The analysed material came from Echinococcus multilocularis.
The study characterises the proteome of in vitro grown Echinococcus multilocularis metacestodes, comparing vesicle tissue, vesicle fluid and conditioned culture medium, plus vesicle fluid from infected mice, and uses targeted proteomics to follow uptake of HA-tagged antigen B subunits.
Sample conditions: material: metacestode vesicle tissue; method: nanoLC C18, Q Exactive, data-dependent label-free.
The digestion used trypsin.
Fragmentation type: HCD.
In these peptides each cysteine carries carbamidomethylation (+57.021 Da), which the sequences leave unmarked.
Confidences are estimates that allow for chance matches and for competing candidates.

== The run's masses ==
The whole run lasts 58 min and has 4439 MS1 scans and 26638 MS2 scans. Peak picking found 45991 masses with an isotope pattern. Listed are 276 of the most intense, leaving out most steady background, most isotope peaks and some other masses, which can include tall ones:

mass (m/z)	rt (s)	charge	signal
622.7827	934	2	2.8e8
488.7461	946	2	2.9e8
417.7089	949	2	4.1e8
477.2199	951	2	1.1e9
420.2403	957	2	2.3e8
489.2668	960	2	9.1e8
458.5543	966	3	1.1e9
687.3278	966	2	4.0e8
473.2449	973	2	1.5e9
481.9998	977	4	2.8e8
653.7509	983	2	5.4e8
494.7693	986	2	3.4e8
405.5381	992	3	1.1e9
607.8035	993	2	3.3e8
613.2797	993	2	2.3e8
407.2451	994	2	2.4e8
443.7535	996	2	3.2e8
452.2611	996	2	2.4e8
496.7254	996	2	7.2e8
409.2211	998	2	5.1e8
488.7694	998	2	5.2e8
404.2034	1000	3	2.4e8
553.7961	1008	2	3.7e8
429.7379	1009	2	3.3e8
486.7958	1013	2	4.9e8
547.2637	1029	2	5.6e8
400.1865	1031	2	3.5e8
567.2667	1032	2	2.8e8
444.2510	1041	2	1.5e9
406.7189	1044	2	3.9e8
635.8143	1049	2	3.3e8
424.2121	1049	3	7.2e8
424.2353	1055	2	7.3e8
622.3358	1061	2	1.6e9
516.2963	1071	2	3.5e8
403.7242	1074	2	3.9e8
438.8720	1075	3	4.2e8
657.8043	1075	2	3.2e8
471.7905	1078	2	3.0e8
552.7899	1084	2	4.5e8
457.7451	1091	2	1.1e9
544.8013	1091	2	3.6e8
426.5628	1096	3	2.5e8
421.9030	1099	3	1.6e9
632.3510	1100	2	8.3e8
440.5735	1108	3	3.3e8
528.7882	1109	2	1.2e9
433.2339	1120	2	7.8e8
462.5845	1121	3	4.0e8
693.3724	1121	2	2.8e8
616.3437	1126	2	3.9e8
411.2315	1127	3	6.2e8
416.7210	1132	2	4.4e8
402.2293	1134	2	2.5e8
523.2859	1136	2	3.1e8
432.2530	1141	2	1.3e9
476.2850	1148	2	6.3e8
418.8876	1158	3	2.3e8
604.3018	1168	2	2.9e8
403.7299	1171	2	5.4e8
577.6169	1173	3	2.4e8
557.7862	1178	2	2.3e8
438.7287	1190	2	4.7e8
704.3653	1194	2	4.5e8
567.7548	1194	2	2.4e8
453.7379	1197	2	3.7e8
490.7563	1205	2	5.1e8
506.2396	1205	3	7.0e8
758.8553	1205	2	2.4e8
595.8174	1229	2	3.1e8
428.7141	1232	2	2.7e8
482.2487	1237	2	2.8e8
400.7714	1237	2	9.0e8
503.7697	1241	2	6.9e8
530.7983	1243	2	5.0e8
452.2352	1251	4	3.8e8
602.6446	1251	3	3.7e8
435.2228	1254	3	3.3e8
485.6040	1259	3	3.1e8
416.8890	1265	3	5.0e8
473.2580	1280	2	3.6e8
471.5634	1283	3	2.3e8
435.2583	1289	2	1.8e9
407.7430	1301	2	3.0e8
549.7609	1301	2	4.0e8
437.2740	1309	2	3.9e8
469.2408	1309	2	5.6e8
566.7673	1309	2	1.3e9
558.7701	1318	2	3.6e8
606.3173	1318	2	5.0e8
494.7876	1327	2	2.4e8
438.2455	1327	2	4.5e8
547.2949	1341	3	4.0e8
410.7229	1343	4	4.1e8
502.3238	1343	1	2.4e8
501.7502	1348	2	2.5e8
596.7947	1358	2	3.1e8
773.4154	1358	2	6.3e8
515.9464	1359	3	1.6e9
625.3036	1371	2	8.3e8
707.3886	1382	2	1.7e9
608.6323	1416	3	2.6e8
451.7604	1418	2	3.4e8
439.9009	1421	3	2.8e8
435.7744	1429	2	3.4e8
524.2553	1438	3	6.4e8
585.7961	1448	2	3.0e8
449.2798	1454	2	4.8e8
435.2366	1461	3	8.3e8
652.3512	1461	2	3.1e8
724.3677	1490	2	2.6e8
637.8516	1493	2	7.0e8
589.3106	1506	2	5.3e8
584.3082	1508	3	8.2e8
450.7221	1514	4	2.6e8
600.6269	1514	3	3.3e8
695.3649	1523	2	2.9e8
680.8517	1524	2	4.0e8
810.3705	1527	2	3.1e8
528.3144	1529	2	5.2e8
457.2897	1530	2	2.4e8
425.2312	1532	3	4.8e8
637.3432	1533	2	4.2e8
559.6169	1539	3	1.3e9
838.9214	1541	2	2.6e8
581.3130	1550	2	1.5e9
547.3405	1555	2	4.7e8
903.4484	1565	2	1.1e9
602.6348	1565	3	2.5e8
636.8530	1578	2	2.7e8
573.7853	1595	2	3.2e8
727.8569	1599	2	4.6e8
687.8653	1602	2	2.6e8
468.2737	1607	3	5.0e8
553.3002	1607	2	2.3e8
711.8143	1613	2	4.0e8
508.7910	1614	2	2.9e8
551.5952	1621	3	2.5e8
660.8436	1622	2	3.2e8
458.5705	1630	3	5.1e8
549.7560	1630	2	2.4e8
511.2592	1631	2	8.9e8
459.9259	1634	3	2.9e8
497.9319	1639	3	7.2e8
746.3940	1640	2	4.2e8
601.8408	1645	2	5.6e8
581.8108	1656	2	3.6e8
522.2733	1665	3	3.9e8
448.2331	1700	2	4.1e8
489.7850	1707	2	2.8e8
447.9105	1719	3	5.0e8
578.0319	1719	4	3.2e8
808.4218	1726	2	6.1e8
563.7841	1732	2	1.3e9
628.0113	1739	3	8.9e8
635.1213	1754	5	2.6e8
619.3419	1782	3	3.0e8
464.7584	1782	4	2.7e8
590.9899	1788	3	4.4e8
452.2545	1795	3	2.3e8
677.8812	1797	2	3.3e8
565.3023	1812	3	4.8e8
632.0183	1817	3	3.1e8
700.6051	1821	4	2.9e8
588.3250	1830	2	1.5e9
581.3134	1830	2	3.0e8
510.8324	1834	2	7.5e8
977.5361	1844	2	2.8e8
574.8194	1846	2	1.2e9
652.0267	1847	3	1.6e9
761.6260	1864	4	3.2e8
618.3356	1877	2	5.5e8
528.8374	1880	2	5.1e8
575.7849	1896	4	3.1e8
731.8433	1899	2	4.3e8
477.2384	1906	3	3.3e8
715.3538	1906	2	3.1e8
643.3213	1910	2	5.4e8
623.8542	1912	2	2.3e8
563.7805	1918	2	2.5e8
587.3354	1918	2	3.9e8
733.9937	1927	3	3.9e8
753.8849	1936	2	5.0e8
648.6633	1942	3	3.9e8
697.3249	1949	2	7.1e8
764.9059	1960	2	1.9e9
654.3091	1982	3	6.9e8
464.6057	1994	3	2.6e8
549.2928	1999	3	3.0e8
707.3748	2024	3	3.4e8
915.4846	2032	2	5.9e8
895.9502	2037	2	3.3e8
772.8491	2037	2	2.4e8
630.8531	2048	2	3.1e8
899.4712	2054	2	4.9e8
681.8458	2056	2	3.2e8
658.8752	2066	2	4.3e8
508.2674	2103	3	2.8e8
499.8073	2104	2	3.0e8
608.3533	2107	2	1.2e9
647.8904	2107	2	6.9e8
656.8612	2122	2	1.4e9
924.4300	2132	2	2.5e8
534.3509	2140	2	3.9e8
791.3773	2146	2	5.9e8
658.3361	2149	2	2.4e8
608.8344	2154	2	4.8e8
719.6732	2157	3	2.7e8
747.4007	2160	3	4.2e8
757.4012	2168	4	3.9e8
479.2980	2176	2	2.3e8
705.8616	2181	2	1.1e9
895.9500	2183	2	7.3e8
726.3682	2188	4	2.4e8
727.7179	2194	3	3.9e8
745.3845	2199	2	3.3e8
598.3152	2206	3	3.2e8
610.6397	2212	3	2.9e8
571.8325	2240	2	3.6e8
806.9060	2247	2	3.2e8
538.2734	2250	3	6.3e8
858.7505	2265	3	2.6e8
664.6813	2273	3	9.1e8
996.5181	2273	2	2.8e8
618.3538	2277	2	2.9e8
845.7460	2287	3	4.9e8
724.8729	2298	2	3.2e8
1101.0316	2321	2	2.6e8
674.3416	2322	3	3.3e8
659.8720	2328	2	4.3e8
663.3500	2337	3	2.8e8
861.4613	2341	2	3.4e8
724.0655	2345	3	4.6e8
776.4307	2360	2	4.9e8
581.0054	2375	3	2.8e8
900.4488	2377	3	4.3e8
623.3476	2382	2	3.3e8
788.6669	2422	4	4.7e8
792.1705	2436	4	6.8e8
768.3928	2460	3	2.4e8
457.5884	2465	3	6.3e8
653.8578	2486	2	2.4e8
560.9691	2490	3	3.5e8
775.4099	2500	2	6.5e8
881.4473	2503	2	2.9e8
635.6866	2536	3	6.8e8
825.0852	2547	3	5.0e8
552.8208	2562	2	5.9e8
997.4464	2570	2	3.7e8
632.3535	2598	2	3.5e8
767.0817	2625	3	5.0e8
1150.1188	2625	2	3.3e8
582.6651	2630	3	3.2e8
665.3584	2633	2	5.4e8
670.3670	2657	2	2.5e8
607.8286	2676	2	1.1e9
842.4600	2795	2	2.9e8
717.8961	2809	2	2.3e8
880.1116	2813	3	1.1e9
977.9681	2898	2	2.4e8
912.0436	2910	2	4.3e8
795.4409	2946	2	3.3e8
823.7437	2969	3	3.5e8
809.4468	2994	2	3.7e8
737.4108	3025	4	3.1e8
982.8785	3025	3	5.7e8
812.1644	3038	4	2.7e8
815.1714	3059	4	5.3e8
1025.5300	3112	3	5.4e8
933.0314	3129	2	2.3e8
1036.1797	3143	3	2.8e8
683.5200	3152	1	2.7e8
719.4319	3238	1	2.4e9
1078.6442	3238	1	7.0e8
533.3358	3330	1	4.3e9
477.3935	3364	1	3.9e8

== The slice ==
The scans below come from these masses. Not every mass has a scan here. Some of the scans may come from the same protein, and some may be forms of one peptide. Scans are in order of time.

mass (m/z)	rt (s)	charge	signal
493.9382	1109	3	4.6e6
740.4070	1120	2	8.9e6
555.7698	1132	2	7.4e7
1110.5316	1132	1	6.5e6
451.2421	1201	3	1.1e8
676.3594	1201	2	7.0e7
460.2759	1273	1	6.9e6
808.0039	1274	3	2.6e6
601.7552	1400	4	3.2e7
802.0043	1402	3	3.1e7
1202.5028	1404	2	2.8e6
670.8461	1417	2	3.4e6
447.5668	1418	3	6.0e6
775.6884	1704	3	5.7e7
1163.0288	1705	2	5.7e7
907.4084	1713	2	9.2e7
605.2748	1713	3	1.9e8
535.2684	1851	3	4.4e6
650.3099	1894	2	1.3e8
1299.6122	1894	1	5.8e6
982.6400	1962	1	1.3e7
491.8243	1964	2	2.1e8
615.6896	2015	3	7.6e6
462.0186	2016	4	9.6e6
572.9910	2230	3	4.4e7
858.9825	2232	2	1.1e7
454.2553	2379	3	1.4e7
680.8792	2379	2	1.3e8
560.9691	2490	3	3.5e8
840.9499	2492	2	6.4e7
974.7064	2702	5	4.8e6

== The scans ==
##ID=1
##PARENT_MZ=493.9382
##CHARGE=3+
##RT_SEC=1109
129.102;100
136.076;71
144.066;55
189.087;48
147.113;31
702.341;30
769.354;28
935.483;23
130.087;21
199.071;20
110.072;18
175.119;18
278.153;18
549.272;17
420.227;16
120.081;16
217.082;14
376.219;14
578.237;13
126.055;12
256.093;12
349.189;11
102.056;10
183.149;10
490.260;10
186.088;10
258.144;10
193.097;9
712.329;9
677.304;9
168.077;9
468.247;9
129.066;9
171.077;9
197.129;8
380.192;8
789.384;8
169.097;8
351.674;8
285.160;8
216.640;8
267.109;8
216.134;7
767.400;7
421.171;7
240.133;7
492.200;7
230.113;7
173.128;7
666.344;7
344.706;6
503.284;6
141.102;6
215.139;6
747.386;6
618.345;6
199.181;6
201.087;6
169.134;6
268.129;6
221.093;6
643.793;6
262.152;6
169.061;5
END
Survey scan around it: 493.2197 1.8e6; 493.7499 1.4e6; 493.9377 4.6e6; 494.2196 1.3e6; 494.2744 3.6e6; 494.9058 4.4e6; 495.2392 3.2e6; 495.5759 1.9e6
Fragment annotation: imm E (102.056); y(1)-H2O (129.102); y(1)-NH3 (130.087); imm Y (136.076); y(1) (147.113); y(2)-NH3 (258.144); y(3) (376.219); y(5) (618.345); y(6) (747.386)
Peptide matches:
* KIKEAYEEITQK (fairly high)
Protein: Annexin (EmuJ_000243600, A0A087W1V1)
Likely also present: DTGYEAAMK (2+, m/z 493.22): b(2) (217.082); y(2) (278.153); y(3) (349.189); y(4) (420.227); y(5) (549.272); y(6) (712.329); y(7) (769.354)

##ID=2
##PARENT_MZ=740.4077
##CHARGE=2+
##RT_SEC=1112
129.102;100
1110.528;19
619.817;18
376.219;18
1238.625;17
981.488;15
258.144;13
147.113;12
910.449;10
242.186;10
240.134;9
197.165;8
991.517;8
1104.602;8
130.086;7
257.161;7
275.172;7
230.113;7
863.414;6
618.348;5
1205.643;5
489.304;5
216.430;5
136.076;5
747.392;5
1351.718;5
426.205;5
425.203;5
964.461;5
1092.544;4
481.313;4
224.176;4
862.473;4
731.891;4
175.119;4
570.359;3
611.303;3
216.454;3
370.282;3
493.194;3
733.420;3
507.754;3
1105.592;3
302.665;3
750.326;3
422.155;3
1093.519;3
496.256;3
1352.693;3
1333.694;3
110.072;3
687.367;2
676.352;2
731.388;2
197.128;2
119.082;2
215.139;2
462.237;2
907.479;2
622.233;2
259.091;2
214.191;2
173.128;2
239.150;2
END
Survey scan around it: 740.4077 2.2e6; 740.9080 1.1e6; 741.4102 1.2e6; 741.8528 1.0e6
The same neutral mass as scan 1, in a different charge state and at about the same time. Shared peaks include scan 1's y(1), y(3), y(5) and y(6).
Fragment annotation: y(1)-H2O (129.102); y(1)-NH3 (130.086); imm Y (136.076); y(1) (147.113); IT-H2O internal (197.128); a(2) (214.191); IT internal (215.139); b(2)-H2O (224.176); TQ internal (230.113); b(2) (242.186); y(2)-H2O (257.161); y(2)-NH3 (258.144); EE internal (259.091); y(2) (275.172); b(3) (370.282); y(3) (376.219); YEE internal (422.155); b(4)-H2O (481.313); y(4) (489.304); EAYE internal (493.194); b(8)²⁺ (496.256); b(5) (570.359); y(10)-NH3²⁺ (611.303); y(5) (618.348); y(10)²⁺ (619.817); y(11)²⁺ (676.352); precursor-H2O²⁺ (731.388); precursor-NH3²⁺ (731.891); b(6) (733.420); y(6) (747.392); b(7) (862.473); y(7) (910.449); y(8)-NH3 (964.461); y(8) (981.488); b(8) (991.517); y(9)-NH3 (1093.519); b(9) (1104.602); y(9) (1110.528); b(10) (1205.643); y(10) (1238.625); b(11) (1333.694); y(11) (1351.718)
Peptide matches:
* KIKEAYEEITQK (high)
Protein: Annexin (EmuJ_000243600, A0A087W1V1)

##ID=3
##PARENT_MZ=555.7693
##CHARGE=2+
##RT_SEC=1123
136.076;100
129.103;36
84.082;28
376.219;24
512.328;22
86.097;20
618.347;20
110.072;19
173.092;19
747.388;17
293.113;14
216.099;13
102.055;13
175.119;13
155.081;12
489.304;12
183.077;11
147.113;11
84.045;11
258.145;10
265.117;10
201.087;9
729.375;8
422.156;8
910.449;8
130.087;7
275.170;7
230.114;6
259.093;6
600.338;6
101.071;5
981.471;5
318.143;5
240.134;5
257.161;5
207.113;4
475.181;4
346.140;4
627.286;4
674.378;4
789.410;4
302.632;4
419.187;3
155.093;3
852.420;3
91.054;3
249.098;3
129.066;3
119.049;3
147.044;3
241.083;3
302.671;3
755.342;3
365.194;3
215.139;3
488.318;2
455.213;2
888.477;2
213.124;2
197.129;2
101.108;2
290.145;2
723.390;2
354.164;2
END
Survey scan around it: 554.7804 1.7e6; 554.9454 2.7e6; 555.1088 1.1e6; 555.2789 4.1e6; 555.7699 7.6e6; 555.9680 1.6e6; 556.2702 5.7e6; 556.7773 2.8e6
Against scan 1, this peptide measures about 369.27 Da lighter. Shared peaks include scan 1's y(1), y(3), y(5) and y(6).
Fragment annotation: imm E-H2O (84.045); imm K-NH3 (84.082); imm L/I (86.097); imm Q (101.071); imm K (101.108); a(1) (102.055); y(1)-H2O (129.103); y(1)-NH3 (130.087); imm Y (136.076); y(1) (147.113); a(2) (173.092); b(2)-H2O (183.077); IT-H2O internal (197.129); b(2) (201.087); IT internal (215.139); TQ internal (230.114); EE-H2O internal (241.083); y(2)-H2O (257.161); y(2)-NH3 (258.145); EE internal (259.093); YE-CO internal (265.117); y(2) (275.170); YE internal (293.113); b(3)-H2O (346.140); y(6)-H2O²⁺ (365.194); y(3) (376.219); YEE internal (422.156); b(4)-H2O (475.181); y(4) (489.304); y(5)-H2O (600.338); y(5) (618.347); y(6)-H2O (729.375); y(6) (747.388); y(7) (910.449)
Peptide matches:
* EAYEEITQK (high)
Protein: Annexin (EmuJ_000243600, A0A087W1V1)

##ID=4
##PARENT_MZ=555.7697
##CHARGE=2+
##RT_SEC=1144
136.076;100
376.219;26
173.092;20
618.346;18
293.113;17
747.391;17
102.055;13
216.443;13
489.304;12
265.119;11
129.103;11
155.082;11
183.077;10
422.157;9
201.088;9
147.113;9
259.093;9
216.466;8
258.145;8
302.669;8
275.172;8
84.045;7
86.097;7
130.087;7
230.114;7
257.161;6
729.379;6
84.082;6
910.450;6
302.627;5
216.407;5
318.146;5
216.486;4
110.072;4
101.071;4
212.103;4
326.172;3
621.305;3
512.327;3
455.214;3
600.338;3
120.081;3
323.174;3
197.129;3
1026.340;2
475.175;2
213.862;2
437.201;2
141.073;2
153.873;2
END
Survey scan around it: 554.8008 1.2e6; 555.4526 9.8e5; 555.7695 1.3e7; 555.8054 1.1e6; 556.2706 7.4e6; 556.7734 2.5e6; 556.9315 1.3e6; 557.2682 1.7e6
The same precursor as scan 3 and at about the same time. Recurring here: that scan's b(2), y(1), y(2), y(3), y(4), y(5), y(6) and y(7).
Fragment annotation: imm E-H2O (84.045); imm K-NH3 (84.082); imm L/I (86.097); imm Q (101.071); a(1) (102.055); y(1)-H2O (129.103); y(1)-NH3 (130.087); imm Y (136.076); y(1) (147.113); a(2) (173.092); b(2)-H2O (183.077); b(2) (201.088); TQ-H2O internal (212.103); TQ internal (230.114); y(2)-H2O (257.161); y(2)-NH3 (258.145); EE internal (259.093); YE-CO internal (265.119); y(2) (275.172); YE internal (293.113); y(3) (376.219); YEE internal (422.157); y(4) (489.304); y(5)-H2O (600.338); y(5) (618.346); y(6)-H2O (729.379); y(6) (747.391); y(7) (910.450)
Peptide matches:
* EAYEEITQK (high)
Protein: Annexin (EmuJ_000243600, A0A087W1V1)

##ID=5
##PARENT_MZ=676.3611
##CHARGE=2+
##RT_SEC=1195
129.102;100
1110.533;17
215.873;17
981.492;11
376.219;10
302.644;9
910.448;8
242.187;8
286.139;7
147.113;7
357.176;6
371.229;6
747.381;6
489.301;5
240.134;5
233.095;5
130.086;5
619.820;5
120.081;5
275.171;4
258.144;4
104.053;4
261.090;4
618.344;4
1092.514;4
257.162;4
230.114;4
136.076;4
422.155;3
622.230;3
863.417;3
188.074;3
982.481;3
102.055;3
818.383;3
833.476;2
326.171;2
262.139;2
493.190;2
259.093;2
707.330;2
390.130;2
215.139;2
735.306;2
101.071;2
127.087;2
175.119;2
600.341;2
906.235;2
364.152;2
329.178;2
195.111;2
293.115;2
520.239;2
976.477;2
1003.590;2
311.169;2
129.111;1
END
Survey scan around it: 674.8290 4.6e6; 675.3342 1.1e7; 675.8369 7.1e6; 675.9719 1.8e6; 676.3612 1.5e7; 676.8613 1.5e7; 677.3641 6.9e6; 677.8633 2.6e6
Compared with scan 1, this peptide measures about 128.09 Da lighter. The peaks in common include scan 1's y(1), y(3), y(5) and y(6).
Fragment annotation: imm Q (101.071); imm E (102.055); y(1)-H2O (129.102); y(1)-NH3 (130.086); imm Y (136.076); y(1) (147.113); b(2) (242.187); y(2)-H2O (257.162); y(2)-NH3 (258.144); y(2) (275.171); EAY internal (364.152); b(3) (371.229); y(3) (376.219); YEE internal (422.155); y(4) (489.301); EAYE internal (493.190); y(5)-H2O (600.341); y(5) (618.344); y(10)²⁺ (619.820); y(6) (747.381); b(7) (863.417); y(7) (910.448); y(8) (981.492); y(9)-H2O (1092.514); y(9) (1110.533)
Peptide matches:
* IKEAYEEITQK (high)
Protein: Annexin (EmuJ_000243600, A0A087W1V1)

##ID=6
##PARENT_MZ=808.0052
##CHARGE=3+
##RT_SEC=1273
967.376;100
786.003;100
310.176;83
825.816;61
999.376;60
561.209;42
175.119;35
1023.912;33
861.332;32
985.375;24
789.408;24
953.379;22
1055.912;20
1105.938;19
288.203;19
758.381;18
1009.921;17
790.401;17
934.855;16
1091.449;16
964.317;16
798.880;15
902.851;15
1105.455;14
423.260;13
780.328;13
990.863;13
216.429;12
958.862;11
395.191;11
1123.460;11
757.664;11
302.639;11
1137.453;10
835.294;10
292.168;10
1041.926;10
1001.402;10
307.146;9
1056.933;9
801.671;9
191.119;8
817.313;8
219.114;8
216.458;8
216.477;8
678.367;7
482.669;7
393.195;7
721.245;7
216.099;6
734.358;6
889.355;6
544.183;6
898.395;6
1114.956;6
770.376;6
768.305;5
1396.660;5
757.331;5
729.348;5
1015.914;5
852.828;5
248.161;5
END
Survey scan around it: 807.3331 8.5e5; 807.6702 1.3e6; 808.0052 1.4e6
Fragment annotation: y(2)-H2O (292.168); y(2) (310.176); y(3) (423.260); b(7)²⁺ (482.669); b(4)-NH3 (544.183); b(4) (561.209); b(5) (721.245); b(12)²⁺ (768.305); y(6) (770.376); precursor-CH4SO³⁺ (786.003); precursor-NH3³⁺ (801.671); b(13)-NH3²⁺ (817.313); b(13)²⁺ (825.816); b(6) (835.294); b(14)-NH3²⁺ (852.828); b(14)²⁺ (861.332); b(15)²⁺ (934.855); b(7) (964.317); b(16)-NH3²⁺ (990.863); b(16)²⁺ (999.376); b(17)²⁺ (1055.912); y(18)-H2O²⁺ (1123.460); b(18)²⁺ (1137.453)
Peptide matches:
* RECDCNESQAREDAM(+15.99)EIYK isolated at M+2 (high)
Protein: Annexin (EmuJ_000243600, A0A087W1V1)

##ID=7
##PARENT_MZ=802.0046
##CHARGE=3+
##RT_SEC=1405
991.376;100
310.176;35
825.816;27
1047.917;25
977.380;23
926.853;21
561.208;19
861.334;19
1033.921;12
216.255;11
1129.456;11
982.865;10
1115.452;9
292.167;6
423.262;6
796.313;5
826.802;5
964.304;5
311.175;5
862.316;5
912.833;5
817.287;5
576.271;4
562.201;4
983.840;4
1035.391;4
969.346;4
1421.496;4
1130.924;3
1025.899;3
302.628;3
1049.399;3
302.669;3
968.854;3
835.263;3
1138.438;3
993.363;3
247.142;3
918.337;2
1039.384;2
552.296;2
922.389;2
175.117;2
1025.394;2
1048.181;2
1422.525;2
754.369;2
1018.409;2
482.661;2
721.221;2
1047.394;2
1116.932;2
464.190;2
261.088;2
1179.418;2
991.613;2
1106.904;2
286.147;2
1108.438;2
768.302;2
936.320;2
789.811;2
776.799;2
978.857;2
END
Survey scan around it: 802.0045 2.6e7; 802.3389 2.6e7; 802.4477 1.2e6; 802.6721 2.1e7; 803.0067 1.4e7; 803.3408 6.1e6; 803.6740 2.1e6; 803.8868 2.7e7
Fragment annotation: ME internal (261.088); b(2) (286.147); y(2)-H2O (292.167); y(2) (310.176); y(3) (423.262); b(7)²⁺ (482.661); y(4) (552.296); b(4) (561.208); y(6) (754.369); b(12)²⁺ (768.302); b(13)²⁺ (825.816); b(14)²⁺ (861.334); b(15)-NH3²⁺ (918.337); y(15)²⁺ (922.389); b(15)²⁺ (926.853); b(16)-NH3²⁺ (982.865); b(16)²⁺ (991.376); b(17)²⁺ (1047.917); y(18)-H2O²⁺ (1115.452); b(18)²⁺ (1129.456); b(9) (1179.418)
Peptide matches:
* RECDCNESQAREDAMEIYK (high)
Protein: Annexin (EmuJ_000243600, A0A087W1V1)

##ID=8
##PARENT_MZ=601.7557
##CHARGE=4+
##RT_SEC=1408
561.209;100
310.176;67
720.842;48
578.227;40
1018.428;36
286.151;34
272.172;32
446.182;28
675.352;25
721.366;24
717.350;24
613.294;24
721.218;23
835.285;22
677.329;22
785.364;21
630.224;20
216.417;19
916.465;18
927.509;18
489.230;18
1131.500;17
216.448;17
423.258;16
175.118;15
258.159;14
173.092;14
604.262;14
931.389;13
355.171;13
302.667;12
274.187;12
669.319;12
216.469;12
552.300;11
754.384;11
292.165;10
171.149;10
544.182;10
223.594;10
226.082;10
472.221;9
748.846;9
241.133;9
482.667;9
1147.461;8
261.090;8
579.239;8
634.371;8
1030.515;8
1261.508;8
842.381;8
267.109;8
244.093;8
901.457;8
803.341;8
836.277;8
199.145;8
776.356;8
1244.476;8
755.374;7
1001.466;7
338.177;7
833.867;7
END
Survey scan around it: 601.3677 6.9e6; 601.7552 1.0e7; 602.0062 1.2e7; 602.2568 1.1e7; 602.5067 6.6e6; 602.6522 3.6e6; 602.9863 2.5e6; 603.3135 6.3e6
The same neutral mass as scan 7, at another charge and at about the same time. Recurring here: that scan's b(2), b(4), b(7)²⁺, y(2), y(3), y(4) and y(6).
Fragment annotation: b(3)²⁺ (223.594); NE-H2O internal (226.082); NE internal (244.093); a(2) (258.159); ME internal (261.090); b(2) (286.151); y(2)-H2O (292.165); y(2) (310.176); y(3) (423.258); b(3) (446.182); b(7)²⁺ (482.667); b(4)-NH3 (544.182); y(4) (552.300); b(4) (561.209); y(10)²⁺ (613.294); y(11)²⁺ (677.329); y(12)²⁺ (720.842); y(6) (754.384); y(13)-H2O²⁺ (776.356); y(13)²⁺ (785.364); y(14)-NH3²⁺ (833.867); b(6) (835.285); y(14)²⁺ (842.381)
Peptide matches:
* RECDCNESQAREDAMEIYK (high)
Protein: Annexin (EmuJ_000243600, A0A087W1V1)

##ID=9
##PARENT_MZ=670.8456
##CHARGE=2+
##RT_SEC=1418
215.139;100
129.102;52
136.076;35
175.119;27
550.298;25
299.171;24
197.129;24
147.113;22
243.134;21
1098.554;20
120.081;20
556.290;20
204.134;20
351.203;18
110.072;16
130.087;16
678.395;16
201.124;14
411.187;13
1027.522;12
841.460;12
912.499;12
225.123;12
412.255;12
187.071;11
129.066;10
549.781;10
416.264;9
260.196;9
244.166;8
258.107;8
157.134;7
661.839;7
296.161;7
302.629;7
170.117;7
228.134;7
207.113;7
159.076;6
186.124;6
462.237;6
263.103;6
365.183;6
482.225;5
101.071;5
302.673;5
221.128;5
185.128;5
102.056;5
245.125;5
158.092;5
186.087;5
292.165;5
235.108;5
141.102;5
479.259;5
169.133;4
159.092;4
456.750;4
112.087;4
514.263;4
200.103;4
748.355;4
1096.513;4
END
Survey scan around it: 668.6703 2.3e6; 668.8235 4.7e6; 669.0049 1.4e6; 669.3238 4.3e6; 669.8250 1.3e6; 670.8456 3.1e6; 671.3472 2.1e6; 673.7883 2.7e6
Fragment annotation: imm Q (101.071); a(1) (102.056); imm F (120.081); y(1)-H2O (129.102); y(1)-NH3 (130.087); imm Y (136.076); y(1) (147.113); IA-CO internal (157.134); AD-CO internal (159.076); IA internal (185.128); y(2)-H2O (186.124); AD internal (187.071); AQ internal (200.103); y(2) (204.134); AY-CO internal (207.113); a(2) (215.139); b(2)-H2O (225.123); AY internal (235.108); b(2) (243.134); ADA internal (258.107); YK internal (292.165); b(3)-H2O (296.161); y(3) (351.203); b(4)-H2O (411.187); y(8)²⁺ (456.750); y(4)-NH3 (462.237); y(4) (479.259); b(5)-H2O (482.225); y(9)²⁺ (514.263); y(10)²⁺ (549.781); y(5) (550.298); precursor-H2O²⁺ (661.839); y(6) (678.395); y(7) (841.460); y(8) (912.499); y(9) (1027.522); y(10) (1098.554)
Peptide matches:
* EIADAYKAQFGK (high)
Protein: Annexin (EmuJ_000243600, A0A087W1V1)

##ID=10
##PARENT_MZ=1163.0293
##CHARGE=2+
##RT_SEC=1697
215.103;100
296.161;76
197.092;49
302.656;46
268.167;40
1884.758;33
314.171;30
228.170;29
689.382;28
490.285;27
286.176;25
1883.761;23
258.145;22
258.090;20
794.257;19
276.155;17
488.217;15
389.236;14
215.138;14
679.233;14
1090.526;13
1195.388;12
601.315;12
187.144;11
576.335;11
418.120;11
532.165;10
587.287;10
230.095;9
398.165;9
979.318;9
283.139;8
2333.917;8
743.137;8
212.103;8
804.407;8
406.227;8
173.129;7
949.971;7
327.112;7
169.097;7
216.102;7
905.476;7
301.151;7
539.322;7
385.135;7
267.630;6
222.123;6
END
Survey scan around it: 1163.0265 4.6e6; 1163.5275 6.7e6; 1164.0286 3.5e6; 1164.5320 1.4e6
Fragment annotation: TL-CO internal (187.144); b(2)-H2O (197.092); b(2) (215.103); TL internal (215.138); VK internal (228.170); PC-CO internal (230.095); PC internal (258.090); y(2)-H2O (258.145); y(2) (276.155); AQT-H2O internal (283.139); a(3) (286.176); b(3)-H2O (296.161); AQT internal (301.151); b(3) (314.171); y(3) (389.236); PCC internal (418.120); y(4) (490.285); PCCN internal (532.165); b(5) (539.322); y(5)-NH3 (601.315); PCCNF internal (679.233); y(6) (689.382); PCCNFD internal (794.257); y(7) (804.407); y(10) (1090.526); y(16) (1883.761); y(16)+i (1884.758)
Peptide matches:
* (+42.01)-ATVKPCCNFDANTDAQTLEK (high)
Protein: Annexin (EmuJ_000243600, A0A087W1V1)

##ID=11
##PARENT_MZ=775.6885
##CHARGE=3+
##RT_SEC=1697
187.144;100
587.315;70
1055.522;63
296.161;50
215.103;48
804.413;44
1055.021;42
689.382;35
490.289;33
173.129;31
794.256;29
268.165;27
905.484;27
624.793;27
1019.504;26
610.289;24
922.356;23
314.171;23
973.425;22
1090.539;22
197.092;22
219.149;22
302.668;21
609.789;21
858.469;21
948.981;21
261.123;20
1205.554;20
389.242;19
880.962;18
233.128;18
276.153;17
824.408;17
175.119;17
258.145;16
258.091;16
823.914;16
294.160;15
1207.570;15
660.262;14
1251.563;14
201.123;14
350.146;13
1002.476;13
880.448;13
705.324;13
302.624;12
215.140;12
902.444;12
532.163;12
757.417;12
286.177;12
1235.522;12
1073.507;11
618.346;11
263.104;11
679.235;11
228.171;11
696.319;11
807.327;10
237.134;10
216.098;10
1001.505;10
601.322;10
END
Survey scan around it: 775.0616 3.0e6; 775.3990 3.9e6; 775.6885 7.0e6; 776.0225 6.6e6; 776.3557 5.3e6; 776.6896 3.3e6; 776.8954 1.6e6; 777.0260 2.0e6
Same neutral mass as scan 10, in a different charge state and at about the same time. The peaks in common include scan 10's b(2), b(3), y(2), y(3), y(4), y(6), y(7) and y(10).
Fragment annotation: b(2)-H2O (197.092); b(2) (215.103); y(4)-NH3²⁺ (237.134); y(2)-H2O (258.145); y(2) (276.153); a(3) (286.177); b(3)-H2O (296.161); b(3) (314.171); y(3) (389.242); y(4) (490.289); PCCN internal (532.163); y(5)-NH3 (601.322); y(5) (618.346); PCCNF internal (679.235); y(6) (689.382); PCCNFD internal (794.256); y(7) (804.413); b(8) (973.425); y(9)-NH3 (1002.476); y(9) (1019.504); y(10)-NH3 (1073.507); y(10) (1090.539); y(11) (1205.554); b(10) (1235.522)
Peptide matches:
* (+42.01)-ATVKPCCNFDANTDAQTLEK (high)
Protein: Annexin (EmuJ_000243600, A0A087W1V1)

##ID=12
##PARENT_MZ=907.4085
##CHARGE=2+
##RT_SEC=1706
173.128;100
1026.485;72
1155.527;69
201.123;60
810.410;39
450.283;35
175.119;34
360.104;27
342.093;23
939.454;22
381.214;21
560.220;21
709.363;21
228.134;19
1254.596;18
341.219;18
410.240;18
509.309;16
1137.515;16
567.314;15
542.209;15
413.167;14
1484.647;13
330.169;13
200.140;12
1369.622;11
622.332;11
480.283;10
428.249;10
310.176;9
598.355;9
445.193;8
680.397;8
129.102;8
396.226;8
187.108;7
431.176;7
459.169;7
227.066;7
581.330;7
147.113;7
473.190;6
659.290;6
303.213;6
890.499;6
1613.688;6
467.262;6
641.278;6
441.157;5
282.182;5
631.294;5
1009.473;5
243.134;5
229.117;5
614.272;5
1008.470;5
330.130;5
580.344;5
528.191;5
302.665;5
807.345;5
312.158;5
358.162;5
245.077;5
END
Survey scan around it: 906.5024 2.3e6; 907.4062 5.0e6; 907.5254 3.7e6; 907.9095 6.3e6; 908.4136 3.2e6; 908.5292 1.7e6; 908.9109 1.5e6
Fragment annotation: a(2) (173.128); y(1) (175.119); b(2) (201.123); ED-H2O internal (227.066); VE internal (229.117); LE internal (243.134); ED internal (245.077); y(2) (303.213); b(3)-H2O (312.158); DDV internal (330.130); b(3) (330.169); EDD-H2O internal (342.093); LED internal (358.162); EDD internal (360.104); DVES internal (431.176); b(4) (445.193); y(3) (450.283); EDDV internal (459.169); LEDD internal (473.190); b(5)-H2O (542.209); b(5) (560.220); y(5) (622.332); a(6) (631.294); b(6)-H2O (641.278); b(6) (659.290); y(6) (709.363); y(14)²⁺ (807.345); y(7) (810.410); y(8) (939.454); y(9)-H2O (1008.470); y(9)-H2O+i (1009.473); y(9) (1026.485); y(10)-H2O (1137.515); y(10) (1155.527); y(11) (1254.596); y(12) (1369.622); y(13) (1484.647); y(14) (1613.688)
Peptide matches:
* SLEDDVESETSGDFKR (high)
Protein: Annexin (EmuJ_000243600, A0A087W1V1)

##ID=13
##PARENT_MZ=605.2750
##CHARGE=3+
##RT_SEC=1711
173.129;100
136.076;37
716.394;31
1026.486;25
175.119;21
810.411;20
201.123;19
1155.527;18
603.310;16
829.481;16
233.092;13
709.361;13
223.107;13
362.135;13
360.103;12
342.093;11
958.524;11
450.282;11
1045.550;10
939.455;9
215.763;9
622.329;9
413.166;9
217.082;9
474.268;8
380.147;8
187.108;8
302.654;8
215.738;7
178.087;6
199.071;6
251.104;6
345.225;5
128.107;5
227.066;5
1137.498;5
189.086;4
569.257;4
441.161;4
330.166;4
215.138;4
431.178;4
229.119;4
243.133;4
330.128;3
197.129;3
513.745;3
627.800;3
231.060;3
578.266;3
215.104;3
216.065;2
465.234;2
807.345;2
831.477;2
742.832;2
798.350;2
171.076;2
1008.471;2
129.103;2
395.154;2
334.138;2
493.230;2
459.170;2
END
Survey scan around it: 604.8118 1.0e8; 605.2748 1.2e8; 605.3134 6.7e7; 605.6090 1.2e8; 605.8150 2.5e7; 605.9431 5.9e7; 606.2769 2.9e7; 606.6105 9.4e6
Same neutral mass as scan 12, in a different charge state and at about the same time. Recurring here: scan 12's y(3), y(5), y(6), y(7), y(8), y(9), y(10) and y(14)²⁺.
Fragment annotation: TS-H2O internal (171.076); a(2) (173.129); y(1) (175.119); DV-CO internal (187.108); TS internal (189.086); ES-H2O internal (199.071); b(2) (201.123); DV internal (215.104); LE-CO internal (215.138); ES internal (217.082); VE internal (229.119); DD internal (231.060); LE internal (243.133); DDV internal (330.128); b(3) (330.166); EDD-H2O internal (342.093); EDD internal (360.103); DVES internal (431.178); y(3) (450.282); EDDV internal (459.170); y(9)²⁺ (513.745); y(10)-H2O²⁺ (569.257); y(10)²⁺ (578.266); y(5) (622.329); y(11)²⁺ (627.800); y(6) (709.361); y(13)²⁺ (742.832); y(14)-H2O²⁺ (798.350); y(14)²⁺ (807.345); y(7) (810.411); y(8) (939.455); y(9)-H2O (1008.471); y(9) (1026.486); y(10) (1155.527)
Peptide matches:
* SLEDDVESETSGDFKR (high)
Protein: Annexin (EmuJ_000243600, A0A087W1V1)
Likely also present: YSEIIEEAVR (2+, m/z 604.81): b(2) (251.104); y(3) (345.225); b(3) (380.147); y(4) (474.268); b(4) (493.230); y(5) (603.310); y(6) (716.394); y(7) (829.481); y(8) (958.524); y(9) (1045.550)

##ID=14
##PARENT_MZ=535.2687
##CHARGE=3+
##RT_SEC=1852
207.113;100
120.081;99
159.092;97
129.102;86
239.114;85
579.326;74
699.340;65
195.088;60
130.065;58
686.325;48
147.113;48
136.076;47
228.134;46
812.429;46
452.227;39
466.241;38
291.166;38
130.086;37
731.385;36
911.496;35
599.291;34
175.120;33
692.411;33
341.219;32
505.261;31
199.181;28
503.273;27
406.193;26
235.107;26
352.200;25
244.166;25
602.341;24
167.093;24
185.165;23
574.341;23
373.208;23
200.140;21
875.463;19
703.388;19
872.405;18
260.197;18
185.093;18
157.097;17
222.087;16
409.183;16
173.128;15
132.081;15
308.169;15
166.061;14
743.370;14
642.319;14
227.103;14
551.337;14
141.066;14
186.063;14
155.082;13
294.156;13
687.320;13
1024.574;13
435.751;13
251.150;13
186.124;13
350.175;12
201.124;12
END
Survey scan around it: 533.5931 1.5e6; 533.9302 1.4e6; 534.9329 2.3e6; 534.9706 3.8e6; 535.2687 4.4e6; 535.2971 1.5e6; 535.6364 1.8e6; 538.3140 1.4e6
Fragment annotation: imm F (120.081); imm Y (136.076); imm W (159.092); y(1) (175.120); y(3) (452.227); b(4) (503.273); y(4) (599.291); b(5) (602.341); y(5) (686.325); a(6) (703.388); b(6) (731.385); y(6) (872.405)
Peptide matches:
* FRQAVEWSFYNR isolated at M+1 (high)
Protein: Annexin (EmuJ_000243600, A0A087W1V1)

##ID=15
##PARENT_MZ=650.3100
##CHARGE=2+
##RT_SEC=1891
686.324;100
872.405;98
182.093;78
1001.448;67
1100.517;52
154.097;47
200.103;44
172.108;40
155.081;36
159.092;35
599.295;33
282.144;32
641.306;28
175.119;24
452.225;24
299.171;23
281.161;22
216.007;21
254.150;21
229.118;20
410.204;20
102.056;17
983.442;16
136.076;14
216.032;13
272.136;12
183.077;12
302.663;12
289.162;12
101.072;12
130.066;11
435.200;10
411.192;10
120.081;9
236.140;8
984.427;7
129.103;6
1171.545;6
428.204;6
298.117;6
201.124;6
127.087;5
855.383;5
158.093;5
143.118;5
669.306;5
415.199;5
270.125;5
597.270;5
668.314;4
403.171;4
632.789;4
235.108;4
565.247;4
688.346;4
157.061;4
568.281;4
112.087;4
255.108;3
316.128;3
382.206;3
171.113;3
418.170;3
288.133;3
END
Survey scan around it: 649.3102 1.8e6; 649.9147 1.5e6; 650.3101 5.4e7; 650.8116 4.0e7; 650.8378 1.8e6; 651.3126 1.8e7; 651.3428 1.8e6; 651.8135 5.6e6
Fragment annotation: a(1) (101.072); imm E (102.056); imm R-NH3 (112.087); imm F (120.081); imm Y (136.076); AV-CO internal (143.118); y(1)-NH3 (158.093); imm W (159.092); AV internal (171.113); a(2) (172.108); y(1) (175.119); b(2)-H2O (182.093); b(2)-NH3 (183.077); b(2) (200.103); VE-CO internal (201.124); VE internal (229.118); SF internal (235.108); y(2)-NH3 (272.136); b(3)-H2O (281.161); b(3)-NH3 (282.144); EW-CO internal (288.133); y(2) (289.162); EW-H2O internal (298.117); b(3) (299.171); EW internal (316.128); b(4)-H2O (410.204); b(4)-NH3 (411.192); VEW internal (415.199); y(3)-NH3 (435.200); y(3) (452.225); b(5)-NH3 (597.270); y(4) (599.295); precursor-H2O²⁺ (641.306); y(5)-H2O (668.314); y(5)-NH3 (669.306); y(5) (686.324); y(6)-NH3 (855.383); y(6) (872.405); y(7)-H2O (983.442); y(7)-NH3 (984.427); y(7) (1001.448); y(8) (1100.517); y(9) (1171.545)
Peptide matches:
* QAVEWSFYNR (high)
Protein: Annexin (EmuJ_000243600, A0A087W1V1)

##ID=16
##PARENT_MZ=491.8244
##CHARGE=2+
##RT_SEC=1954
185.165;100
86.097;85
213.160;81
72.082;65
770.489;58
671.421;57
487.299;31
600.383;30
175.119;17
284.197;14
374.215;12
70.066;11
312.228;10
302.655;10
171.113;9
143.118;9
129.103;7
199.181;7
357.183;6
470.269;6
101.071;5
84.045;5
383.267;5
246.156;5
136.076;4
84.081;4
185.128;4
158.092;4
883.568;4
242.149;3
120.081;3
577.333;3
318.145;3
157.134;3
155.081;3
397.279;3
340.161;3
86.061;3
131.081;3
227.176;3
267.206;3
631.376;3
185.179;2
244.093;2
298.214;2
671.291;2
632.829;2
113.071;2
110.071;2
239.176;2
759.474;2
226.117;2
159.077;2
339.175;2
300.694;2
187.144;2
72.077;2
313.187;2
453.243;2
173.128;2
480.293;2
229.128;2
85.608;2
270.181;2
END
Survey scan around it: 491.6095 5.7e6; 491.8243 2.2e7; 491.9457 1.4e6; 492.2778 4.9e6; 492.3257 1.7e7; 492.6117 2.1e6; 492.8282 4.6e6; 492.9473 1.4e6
Fragment annotation: imm V (72.082); imm Q-NH3 (84.045); imm L/I (86.097); imm Q (101.071); VA-CO internal (143.118); AI-CO internal (157.134); y(1)-NH3 (158.092); VA internal (171.113); y(1) (175.119); AI internal (185.128); a(2) (185.165); IL-CO internal (199.181); b(2) (213.160); IL internal (227.176); y(2)-NH3 (229.128); LQ internal (242.149); y(2) (246.156); LVA internal (284.197); AIL internal (298.214); y(5)²⁺ (300.694); b(3) (312.228); LQA internal (313.187); y(3) (374.215); b(4) (383.267); LVAI internal (397.279); y(4)-NH3 (470.269); y(4) (487.299); y(5) (600.383); y(6) (671.421); y(7) (770.489); y(8) (883.568)
Peptide matches:
* VLVAILQAR (high)
Protein: Annexin (EmuJ_000243600, A0A087W1V1)

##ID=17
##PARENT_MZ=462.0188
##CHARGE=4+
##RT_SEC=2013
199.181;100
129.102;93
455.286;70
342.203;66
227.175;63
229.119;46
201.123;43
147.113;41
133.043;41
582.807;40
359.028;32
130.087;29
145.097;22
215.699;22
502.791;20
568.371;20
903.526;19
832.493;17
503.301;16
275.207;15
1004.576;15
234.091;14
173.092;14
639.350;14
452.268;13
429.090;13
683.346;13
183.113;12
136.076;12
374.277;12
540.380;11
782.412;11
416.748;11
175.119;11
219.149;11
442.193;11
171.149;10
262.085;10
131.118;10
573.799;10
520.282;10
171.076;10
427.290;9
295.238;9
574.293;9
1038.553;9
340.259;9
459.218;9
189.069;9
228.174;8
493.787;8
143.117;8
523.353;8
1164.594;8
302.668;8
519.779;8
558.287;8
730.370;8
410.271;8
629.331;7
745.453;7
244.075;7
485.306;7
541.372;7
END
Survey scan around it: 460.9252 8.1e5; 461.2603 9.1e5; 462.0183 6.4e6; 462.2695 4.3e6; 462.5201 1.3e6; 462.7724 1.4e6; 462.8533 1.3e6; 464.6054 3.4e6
Fragment annotation: y(1)-H2O (129.102); y(1)-NH3 (130.087); imm C(cam) (133.043); TA-CO internal (145.097); y(1) (147.113); TA internal (173.092); a(2) (199.181); ID-CO internal (201.123); b(2) (227.175); ID internal (229.119); CT-CO internal (234.091); CT-H2O internal (244.075); CT internal (262.085); y(2) (275.207); b(3) (340.259); LID internal (342.203); y(3) (374.277); y(7)²⁺ (416.748); a(4) (427.290); y(8)²⁺ (452.268); b(4) (455.286); SNKE internal (459.218); y(4)-H2O (485.306); y(9)-H2O²⁺ (493.787); y(9)²⁺ (502.791); a(5) (540.380); b(5) (568.371); y(10)-H2O²⁺ (573.799); y(10)-NH3²⁺ (574.293); y(10)²⁺ (582.807); y(11)²⁺ (639.350); y(6) (745.453); y(7) (832.493); y(8) (903.526); y(9) (1004.576); y(10) (1164.594)
Peptide matches:
* LLIDILCTASNKEVKK (high)
Protein: Annexin (EmuJ_000243600, A0A087W1V1)

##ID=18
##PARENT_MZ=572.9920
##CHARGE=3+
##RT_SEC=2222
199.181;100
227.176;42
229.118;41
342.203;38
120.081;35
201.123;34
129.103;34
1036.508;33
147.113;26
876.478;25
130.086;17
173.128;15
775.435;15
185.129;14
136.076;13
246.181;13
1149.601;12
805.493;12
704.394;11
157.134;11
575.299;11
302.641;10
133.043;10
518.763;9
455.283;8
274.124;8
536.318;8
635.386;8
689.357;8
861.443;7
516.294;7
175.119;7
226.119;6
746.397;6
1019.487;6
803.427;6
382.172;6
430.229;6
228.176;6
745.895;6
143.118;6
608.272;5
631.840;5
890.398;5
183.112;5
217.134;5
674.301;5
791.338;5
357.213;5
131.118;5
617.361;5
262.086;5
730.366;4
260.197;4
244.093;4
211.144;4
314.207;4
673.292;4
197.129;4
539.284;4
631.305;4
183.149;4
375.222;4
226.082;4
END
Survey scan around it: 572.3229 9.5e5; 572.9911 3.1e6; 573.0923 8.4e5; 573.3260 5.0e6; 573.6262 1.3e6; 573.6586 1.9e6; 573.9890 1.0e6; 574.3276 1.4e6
Compared with scan 17, this peptide measures about 128.09 Da lighter. Recurring here: scan 17's b(2), b(4) and y(1). Shifted by that mass: that scan's y(3) to 246.181 (y(2) here), y(6) to 617.361 (y(5) here), y(7) to 704.394 (y(6) here), y(8) to 775.435 (y(7) here), y(9) to 876.478 (y(8) here).
Fragment annotation: y(1)-H2O (129.103); y(1)-NH3 (130.086); imm C(cam) (133.043); y(1) (147.113); a(2) (199.181); ID-CO internal (201.123); b(2) (227.176); ID internal (229.118); y(2) (246.181); CT internal (262.086); LC internal (274.124); LID internal (342.203); y(3)-H2O (357.213); y(3) (375.222); y(8)-NH3²⁺ (430.229); b(4) (455.283); y(9)²⁺ (518.763); y(10)²⁺ (575.299); y(5) (617.361); y(11)²⁺ (631.840); y(12)²⁺ (689.357); y(6) (704.394); y(13)²⁺ (745.895); y(13)²⁺+i (746.397); y(7) (775.435); y(8) (876.478); y(9)-NH3 (1019.487); y(9) (1036.508); y(10) (1149.601)
Peptide matches:
* LLIDILCTASNKEVK (high)
Protein: Annexin (EmuJ_000243600, A0A087W1V1)

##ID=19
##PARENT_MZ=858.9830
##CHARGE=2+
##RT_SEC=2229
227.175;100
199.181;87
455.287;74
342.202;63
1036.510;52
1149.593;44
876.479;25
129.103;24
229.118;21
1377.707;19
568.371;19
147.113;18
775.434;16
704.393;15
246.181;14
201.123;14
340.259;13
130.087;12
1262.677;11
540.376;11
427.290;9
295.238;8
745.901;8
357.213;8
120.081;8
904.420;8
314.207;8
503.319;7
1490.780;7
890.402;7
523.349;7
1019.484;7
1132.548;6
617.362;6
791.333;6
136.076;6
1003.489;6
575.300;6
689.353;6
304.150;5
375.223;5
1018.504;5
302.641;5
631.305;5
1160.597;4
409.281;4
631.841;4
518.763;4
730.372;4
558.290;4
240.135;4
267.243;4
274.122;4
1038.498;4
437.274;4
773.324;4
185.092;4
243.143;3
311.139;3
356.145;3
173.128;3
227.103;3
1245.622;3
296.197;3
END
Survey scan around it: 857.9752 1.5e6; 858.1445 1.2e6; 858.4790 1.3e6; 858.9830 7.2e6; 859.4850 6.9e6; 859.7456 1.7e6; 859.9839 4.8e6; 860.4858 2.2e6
The same neutral mass as scan 18, in a different charge state and at about the same time. The peaks in common include that scan's y(8), y(9), y(9)²⁺, y(10), y(10)²⁺, y(11)²⁺, y(12)²⁺ and y(13)²⁺.
Fragment annotation: y(1)-H2O (129.103); y(1)-NH3 (130.087); y(1) (147.113); a(2) (199.181); ID-CO internal (201.123); b(2) (227.175); ID internal (229.118); y(2) (246.181); LC internal (274.122); b(3) (340.259); LID internal (342.202); y(3)-H2O (357.213); y(3) (375.223); a(4) (427.290); b(4)-H2O (437.274); b(4) (455.287); y(4) (503.319); y(9)²⁺ (518.763); a(5) (540.376); b(5) (568.371); y(10)²⁺ (575.300); y(5) (617.362); y(11)²⁺ (631.841); y(12)²⁺ (689.353); y(6) (704.393); y(13)²⁺ (745.901); y(7) (775.434); y(8) (876.479); y(9)-H2O (1018.504); y(9)-NH3 (1019.484); y(9) (1036.510); y(10) (1149.593); y(11) (1262.677); y(12) (1377.707); y(13) (1490.780)
Peptide matches:
* LLIDILCTASNKEVK (high)
Protein: Annexin (EmuJ_000243600, A0A087W1V1)

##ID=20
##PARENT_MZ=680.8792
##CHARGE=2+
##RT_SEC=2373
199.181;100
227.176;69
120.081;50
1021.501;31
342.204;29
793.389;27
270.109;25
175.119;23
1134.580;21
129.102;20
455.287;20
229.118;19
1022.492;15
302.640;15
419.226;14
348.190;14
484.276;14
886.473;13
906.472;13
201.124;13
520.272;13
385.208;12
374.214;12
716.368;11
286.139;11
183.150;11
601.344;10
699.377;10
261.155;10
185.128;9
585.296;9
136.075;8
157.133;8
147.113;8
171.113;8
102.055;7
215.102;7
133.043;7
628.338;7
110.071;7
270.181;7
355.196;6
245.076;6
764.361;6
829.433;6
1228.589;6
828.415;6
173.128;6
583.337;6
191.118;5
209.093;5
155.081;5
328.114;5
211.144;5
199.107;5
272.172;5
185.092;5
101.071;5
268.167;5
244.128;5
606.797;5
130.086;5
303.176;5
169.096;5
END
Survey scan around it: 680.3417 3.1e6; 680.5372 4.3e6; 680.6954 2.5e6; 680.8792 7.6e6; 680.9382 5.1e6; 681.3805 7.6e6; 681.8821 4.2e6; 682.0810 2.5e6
Relative to scan 19, this peptide measures about 356.21 Da lighter. Shared peaks include that scan's b(2), b(4) and y(1). Shifted by that mass: scan 19's y(5) to 261.155 (y(2) here), y(6) to 348.190 (y(3) here), y(7) to 419.226 (y(4) here), y(8) to 520.272 (y(5) here), y(10) to 793.389 (y(7) here).
Fragment annotation: y(1)-H2O (129.102); y(1)-NH3 (130.086); imm C(cam) (133.043); y(1) (147.113); a(2) (199.181); ID-CO internal (201.124); b(2) (227.176); ID internal (229.118); y(2)-NH3 (244.128); y(2) (261.155); LID internal (342.204); y(3) (348.190); y(4) (419.226); b(4) (455.287); y(5) (520.272); y(7) (793.389); y(8) (906.472); y(9) (1021.501); y(10) (1134.580)
Peptide matches:
* LLIDILCTASNK (high)
Protein: Annexin (EmuJ_000243600, A0A087W1V1)

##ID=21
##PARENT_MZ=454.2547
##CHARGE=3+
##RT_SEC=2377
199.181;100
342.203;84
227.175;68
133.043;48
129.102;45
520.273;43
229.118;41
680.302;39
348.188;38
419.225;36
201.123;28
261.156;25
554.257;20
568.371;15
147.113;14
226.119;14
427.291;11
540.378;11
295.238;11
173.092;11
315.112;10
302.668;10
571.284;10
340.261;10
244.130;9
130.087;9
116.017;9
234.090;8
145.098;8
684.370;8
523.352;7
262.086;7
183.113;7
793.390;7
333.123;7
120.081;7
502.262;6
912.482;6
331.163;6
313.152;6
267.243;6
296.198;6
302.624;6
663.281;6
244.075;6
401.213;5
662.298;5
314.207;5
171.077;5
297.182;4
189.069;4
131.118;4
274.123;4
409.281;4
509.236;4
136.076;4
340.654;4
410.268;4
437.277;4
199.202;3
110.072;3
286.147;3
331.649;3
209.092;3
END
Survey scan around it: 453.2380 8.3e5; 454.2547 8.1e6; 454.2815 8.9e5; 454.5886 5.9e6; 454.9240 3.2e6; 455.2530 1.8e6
Same neutral mass as scan 20, at another charge and at about the same time. Recurring here: scan 20's b(2), y(1), y(2), y(3), y(4), y(5) and y(7).
Fragment annotation: y(1)-H2O (129.102); y(1)-NH3 (130.087); imm C(cam) (133.043); TA-CO internal (145.098); y(1) (147.113); TA internal (173.092); a(2) (199.181); ID-CO internal (201.123); b(2) (227.175); ID internal (229.118); CT-CO internal (234.090); CT-H2O internal (244.075); y(2)-NH3 (244.130); y(2) (261.156); CT internal (262.086); LC internal (274.123); CTA-H2O internal (315.112); y(3)-NH3 (331.163); y(6)-H2O²⁺ (331.649); CTA internal (333.123); b(3) (340.261); y(6)²⁺ (340.654); LID internal (342.203); y(3) (348.188); y(4)-H2O (401.213); y(4) (419.225); b(4)-H2O (437.277); y(5)-H2O (502.262); y(5) (520.273); a(5) (540.378); b(5) (568.371); y(6)-H2O (662.298); y(6)-NH3 (663.281); y(6) (680.302); y(7) (793.390)
Peptide matches:
* LLIDILCTASNK (high)
Protein: Annexin (EmuJ_000243600, A0A087W1V1)

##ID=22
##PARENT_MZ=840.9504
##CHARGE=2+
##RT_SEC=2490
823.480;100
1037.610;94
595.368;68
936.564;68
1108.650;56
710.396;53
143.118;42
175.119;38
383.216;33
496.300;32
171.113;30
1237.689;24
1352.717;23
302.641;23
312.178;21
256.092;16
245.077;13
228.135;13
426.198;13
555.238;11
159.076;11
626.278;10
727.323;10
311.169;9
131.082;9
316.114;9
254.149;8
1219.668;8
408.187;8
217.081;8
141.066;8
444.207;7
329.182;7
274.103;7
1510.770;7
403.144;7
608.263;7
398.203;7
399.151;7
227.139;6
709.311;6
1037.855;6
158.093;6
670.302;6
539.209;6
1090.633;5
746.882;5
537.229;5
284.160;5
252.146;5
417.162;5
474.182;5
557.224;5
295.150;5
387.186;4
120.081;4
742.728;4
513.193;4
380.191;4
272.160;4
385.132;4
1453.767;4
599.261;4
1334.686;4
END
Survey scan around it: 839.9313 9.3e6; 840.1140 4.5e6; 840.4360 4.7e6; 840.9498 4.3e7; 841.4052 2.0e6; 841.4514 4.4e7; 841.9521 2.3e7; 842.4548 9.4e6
Fragment annotation: GT-CO internal (131.082); GT-H2O internal (141.066); a(2) (143.118); y(1)-NH3 (158.093); GT internal (159.076); b(2) (171.113); y(1) (175.119); TD internal (217.081); b(3) (228.135); DE internal (245.077); LGT-H2O internal (254.149); GTD-H2O internal (256.092); LGT internal (272.160); GTD internal (274.103); y(2)-NH3 (295.150); b(4)-H2O (311.169); y(2) (312.178); DEA internal (316.114); b(4) (329.182); y(3) (383.216); LGTD internal (387.186); GTDE internal (403.144); TDEA internal (417.162); b(5)-H2O (426.198); b(5) (444.207); y(4) (496.300); b(6)-H2O (555.238); y(5) (595.368); b(7)-H2O (626.278); y(6) (710.396); b(8)-H2O (727.323); y(7) (823.480); y(8) (936.564); y(9) (1037.610); y(10)-H2O (1090.633); y(10) (1108.650); y(11) (1237.689); y(12) (1352.717); y(13) (1453.767)
Peptide matches:
* GLGTDEATIIDVLAHR (high)
Protein: Annexin (EmuJ_000243600, A0A087W1V1)

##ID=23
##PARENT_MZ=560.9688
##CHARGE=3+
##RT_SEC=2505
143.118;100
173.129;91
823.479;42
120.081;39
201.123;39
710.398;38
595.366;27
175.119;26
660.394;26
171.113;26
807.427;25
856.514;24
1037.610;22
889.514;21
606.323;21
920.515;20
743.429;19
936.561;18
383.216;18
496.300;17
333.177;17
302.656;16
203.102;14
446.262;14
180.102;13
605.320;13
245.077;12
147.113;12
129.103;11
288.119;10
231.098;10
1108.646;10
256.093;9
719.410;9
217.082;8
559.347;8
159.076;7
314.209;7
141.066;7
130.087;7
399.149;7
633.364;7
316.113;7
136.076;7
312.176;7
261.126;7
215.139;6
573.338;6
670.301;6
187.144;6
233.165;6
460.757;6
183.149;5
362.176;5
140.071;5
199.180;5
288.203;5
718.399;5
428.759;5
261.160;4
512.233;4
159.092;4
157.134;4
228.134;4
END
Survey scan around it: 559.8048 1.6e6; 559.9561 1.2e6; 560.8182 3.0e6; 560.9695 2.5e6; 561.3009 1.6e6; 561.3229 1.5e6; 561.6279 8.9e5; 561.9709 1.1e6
Same neutral mass as scan 22, in a different charge state and at about the same time. Shared peaks include that scan's y(3), y(4), y(5), y(6), y(7), y(8), y(9) and y(10).
Fragment annotation: a(2) (143.118); b(2) (171.113); y(1) (175.119); b(3) (228.134); y(2) (312.176); DEA internal (316.113); y(3) (383.216); y(4) (496.300); y(5) (595.366); y(6) (710.398); y(7) (823.479); y(8) (936.561); y(9) (1037.610); y(10) (1108.646)
Peptide matches:
* GLGTDEATIIDVLAHR (high)
Protein: Annexin (EmuJ_000243600, A0A087W1V1)

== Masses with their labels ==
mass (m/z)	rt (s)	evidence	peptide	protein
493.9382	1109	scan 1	KIKEAYEEITQK	Annexin (A0A087W1V1)
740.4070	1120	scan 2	KIKEAYEEITQK	Annexin (A0A087W1V1)
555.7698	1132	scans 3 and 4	EAYEEITQK	Annexin (A0A087W1V1)
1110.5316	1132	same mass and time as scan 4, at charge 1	EAYEEITQK	Annexin (A0A087W1V1)
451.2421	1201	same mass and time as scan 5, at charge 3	IKEAYEEITQK	Annexin (A0A087W1V1)
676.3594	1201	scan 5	IKEAYEEITQK	Annexin (A0A087W1V1)
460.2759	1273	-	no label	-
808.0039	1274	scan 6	RECDCNESQAREDAM(+15.99)EIYK isolated at M+2	Annexin (A0A087W1V1)
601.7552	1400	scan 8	RECDCNESQAREDAMEIYK	Annexin (A0A087W1V1)
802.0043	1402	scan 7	RECDCNESQAREDAMEIYK	Annexin (A0A087W1V1)
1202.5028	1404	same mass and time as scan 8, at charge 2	RECDCNESQAREDAMEIYK	Annexin (A0A087W1V1)
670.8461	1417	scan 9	EIADAYKAQFGK	Annexin (A0A087W1V1)
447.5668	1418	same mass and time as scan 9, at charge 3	EIADAYKAQFGK	Annexin (A0A087W1V1)
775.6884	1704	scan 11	(+42.01)-ATVKPCCNFDANTDAQTLEK	Annexin (A0A087W1V1)
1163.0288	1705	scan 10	(+42.01)-ATVKPCCNFDANTDAQTLEK	Annexin (A0A087W1V1)
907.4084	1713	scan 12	SLEDDVESETSGDFKR	Annexin (A0A087W1V1)
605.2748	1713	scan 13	SLEDDVESETSGDFKR	Annexin (A0A087W1V1)
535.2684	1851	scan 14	FRQAVEWSFYNR isolated at M+1	Annexin (A0A087W1V1)
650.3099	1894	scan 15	QAVEWSFYNR	Annexin (A0A087W1V1)
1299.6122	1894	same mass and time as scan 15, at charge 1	QAVEWSFYNR	Annexin (A0A087W1V1)
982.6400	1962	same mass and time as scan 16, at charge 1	VLVAILQAR	Annexin (A0A087W1V1)
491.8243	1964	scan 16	VLVAILQAR	Annexin (A0A087W1V1)
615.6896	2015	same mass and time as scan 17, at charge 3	LLIDILCTASNKEVKK	Annexin (A0A087W1V1)
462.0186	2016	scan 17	LLIDILCTASNKEVKK	Annexin (A0A087W1V1)
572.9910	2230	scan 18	LLIDILCTASNKEVK	Annexin (A0A087W1V1)
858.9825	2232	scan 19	LLIDILCTASNKEVK	Annexin (A0A087W1V1)
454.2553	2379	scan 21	LLIDILCTASNK	Annexin (A0A087W1V1)
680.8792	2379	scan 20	LLIDILCTASNK	Annexin (A0A087W1V1)
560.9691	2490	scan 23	GLGTDEATIIDVLAHR	Annexin (A0A087W1V1)
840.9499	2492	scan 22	GLGTDEATIIDVLAHR	Annexin (A0A087W1V1)
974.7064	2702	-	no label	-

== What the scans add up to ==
- Scans 1, 2, 3, 4, 5, 6, 7, 8, 9, 10, 11, 12, 13, 14, 15, 16, 17, 18, 19, 20, 21, 22 and 23: 14 peptides of Annexin (EmuJ_000243600, A0A087W1V1). These scans cover residues 2-21, 25-40, 47-58, 72-83 and 104-174 of its 310 residues.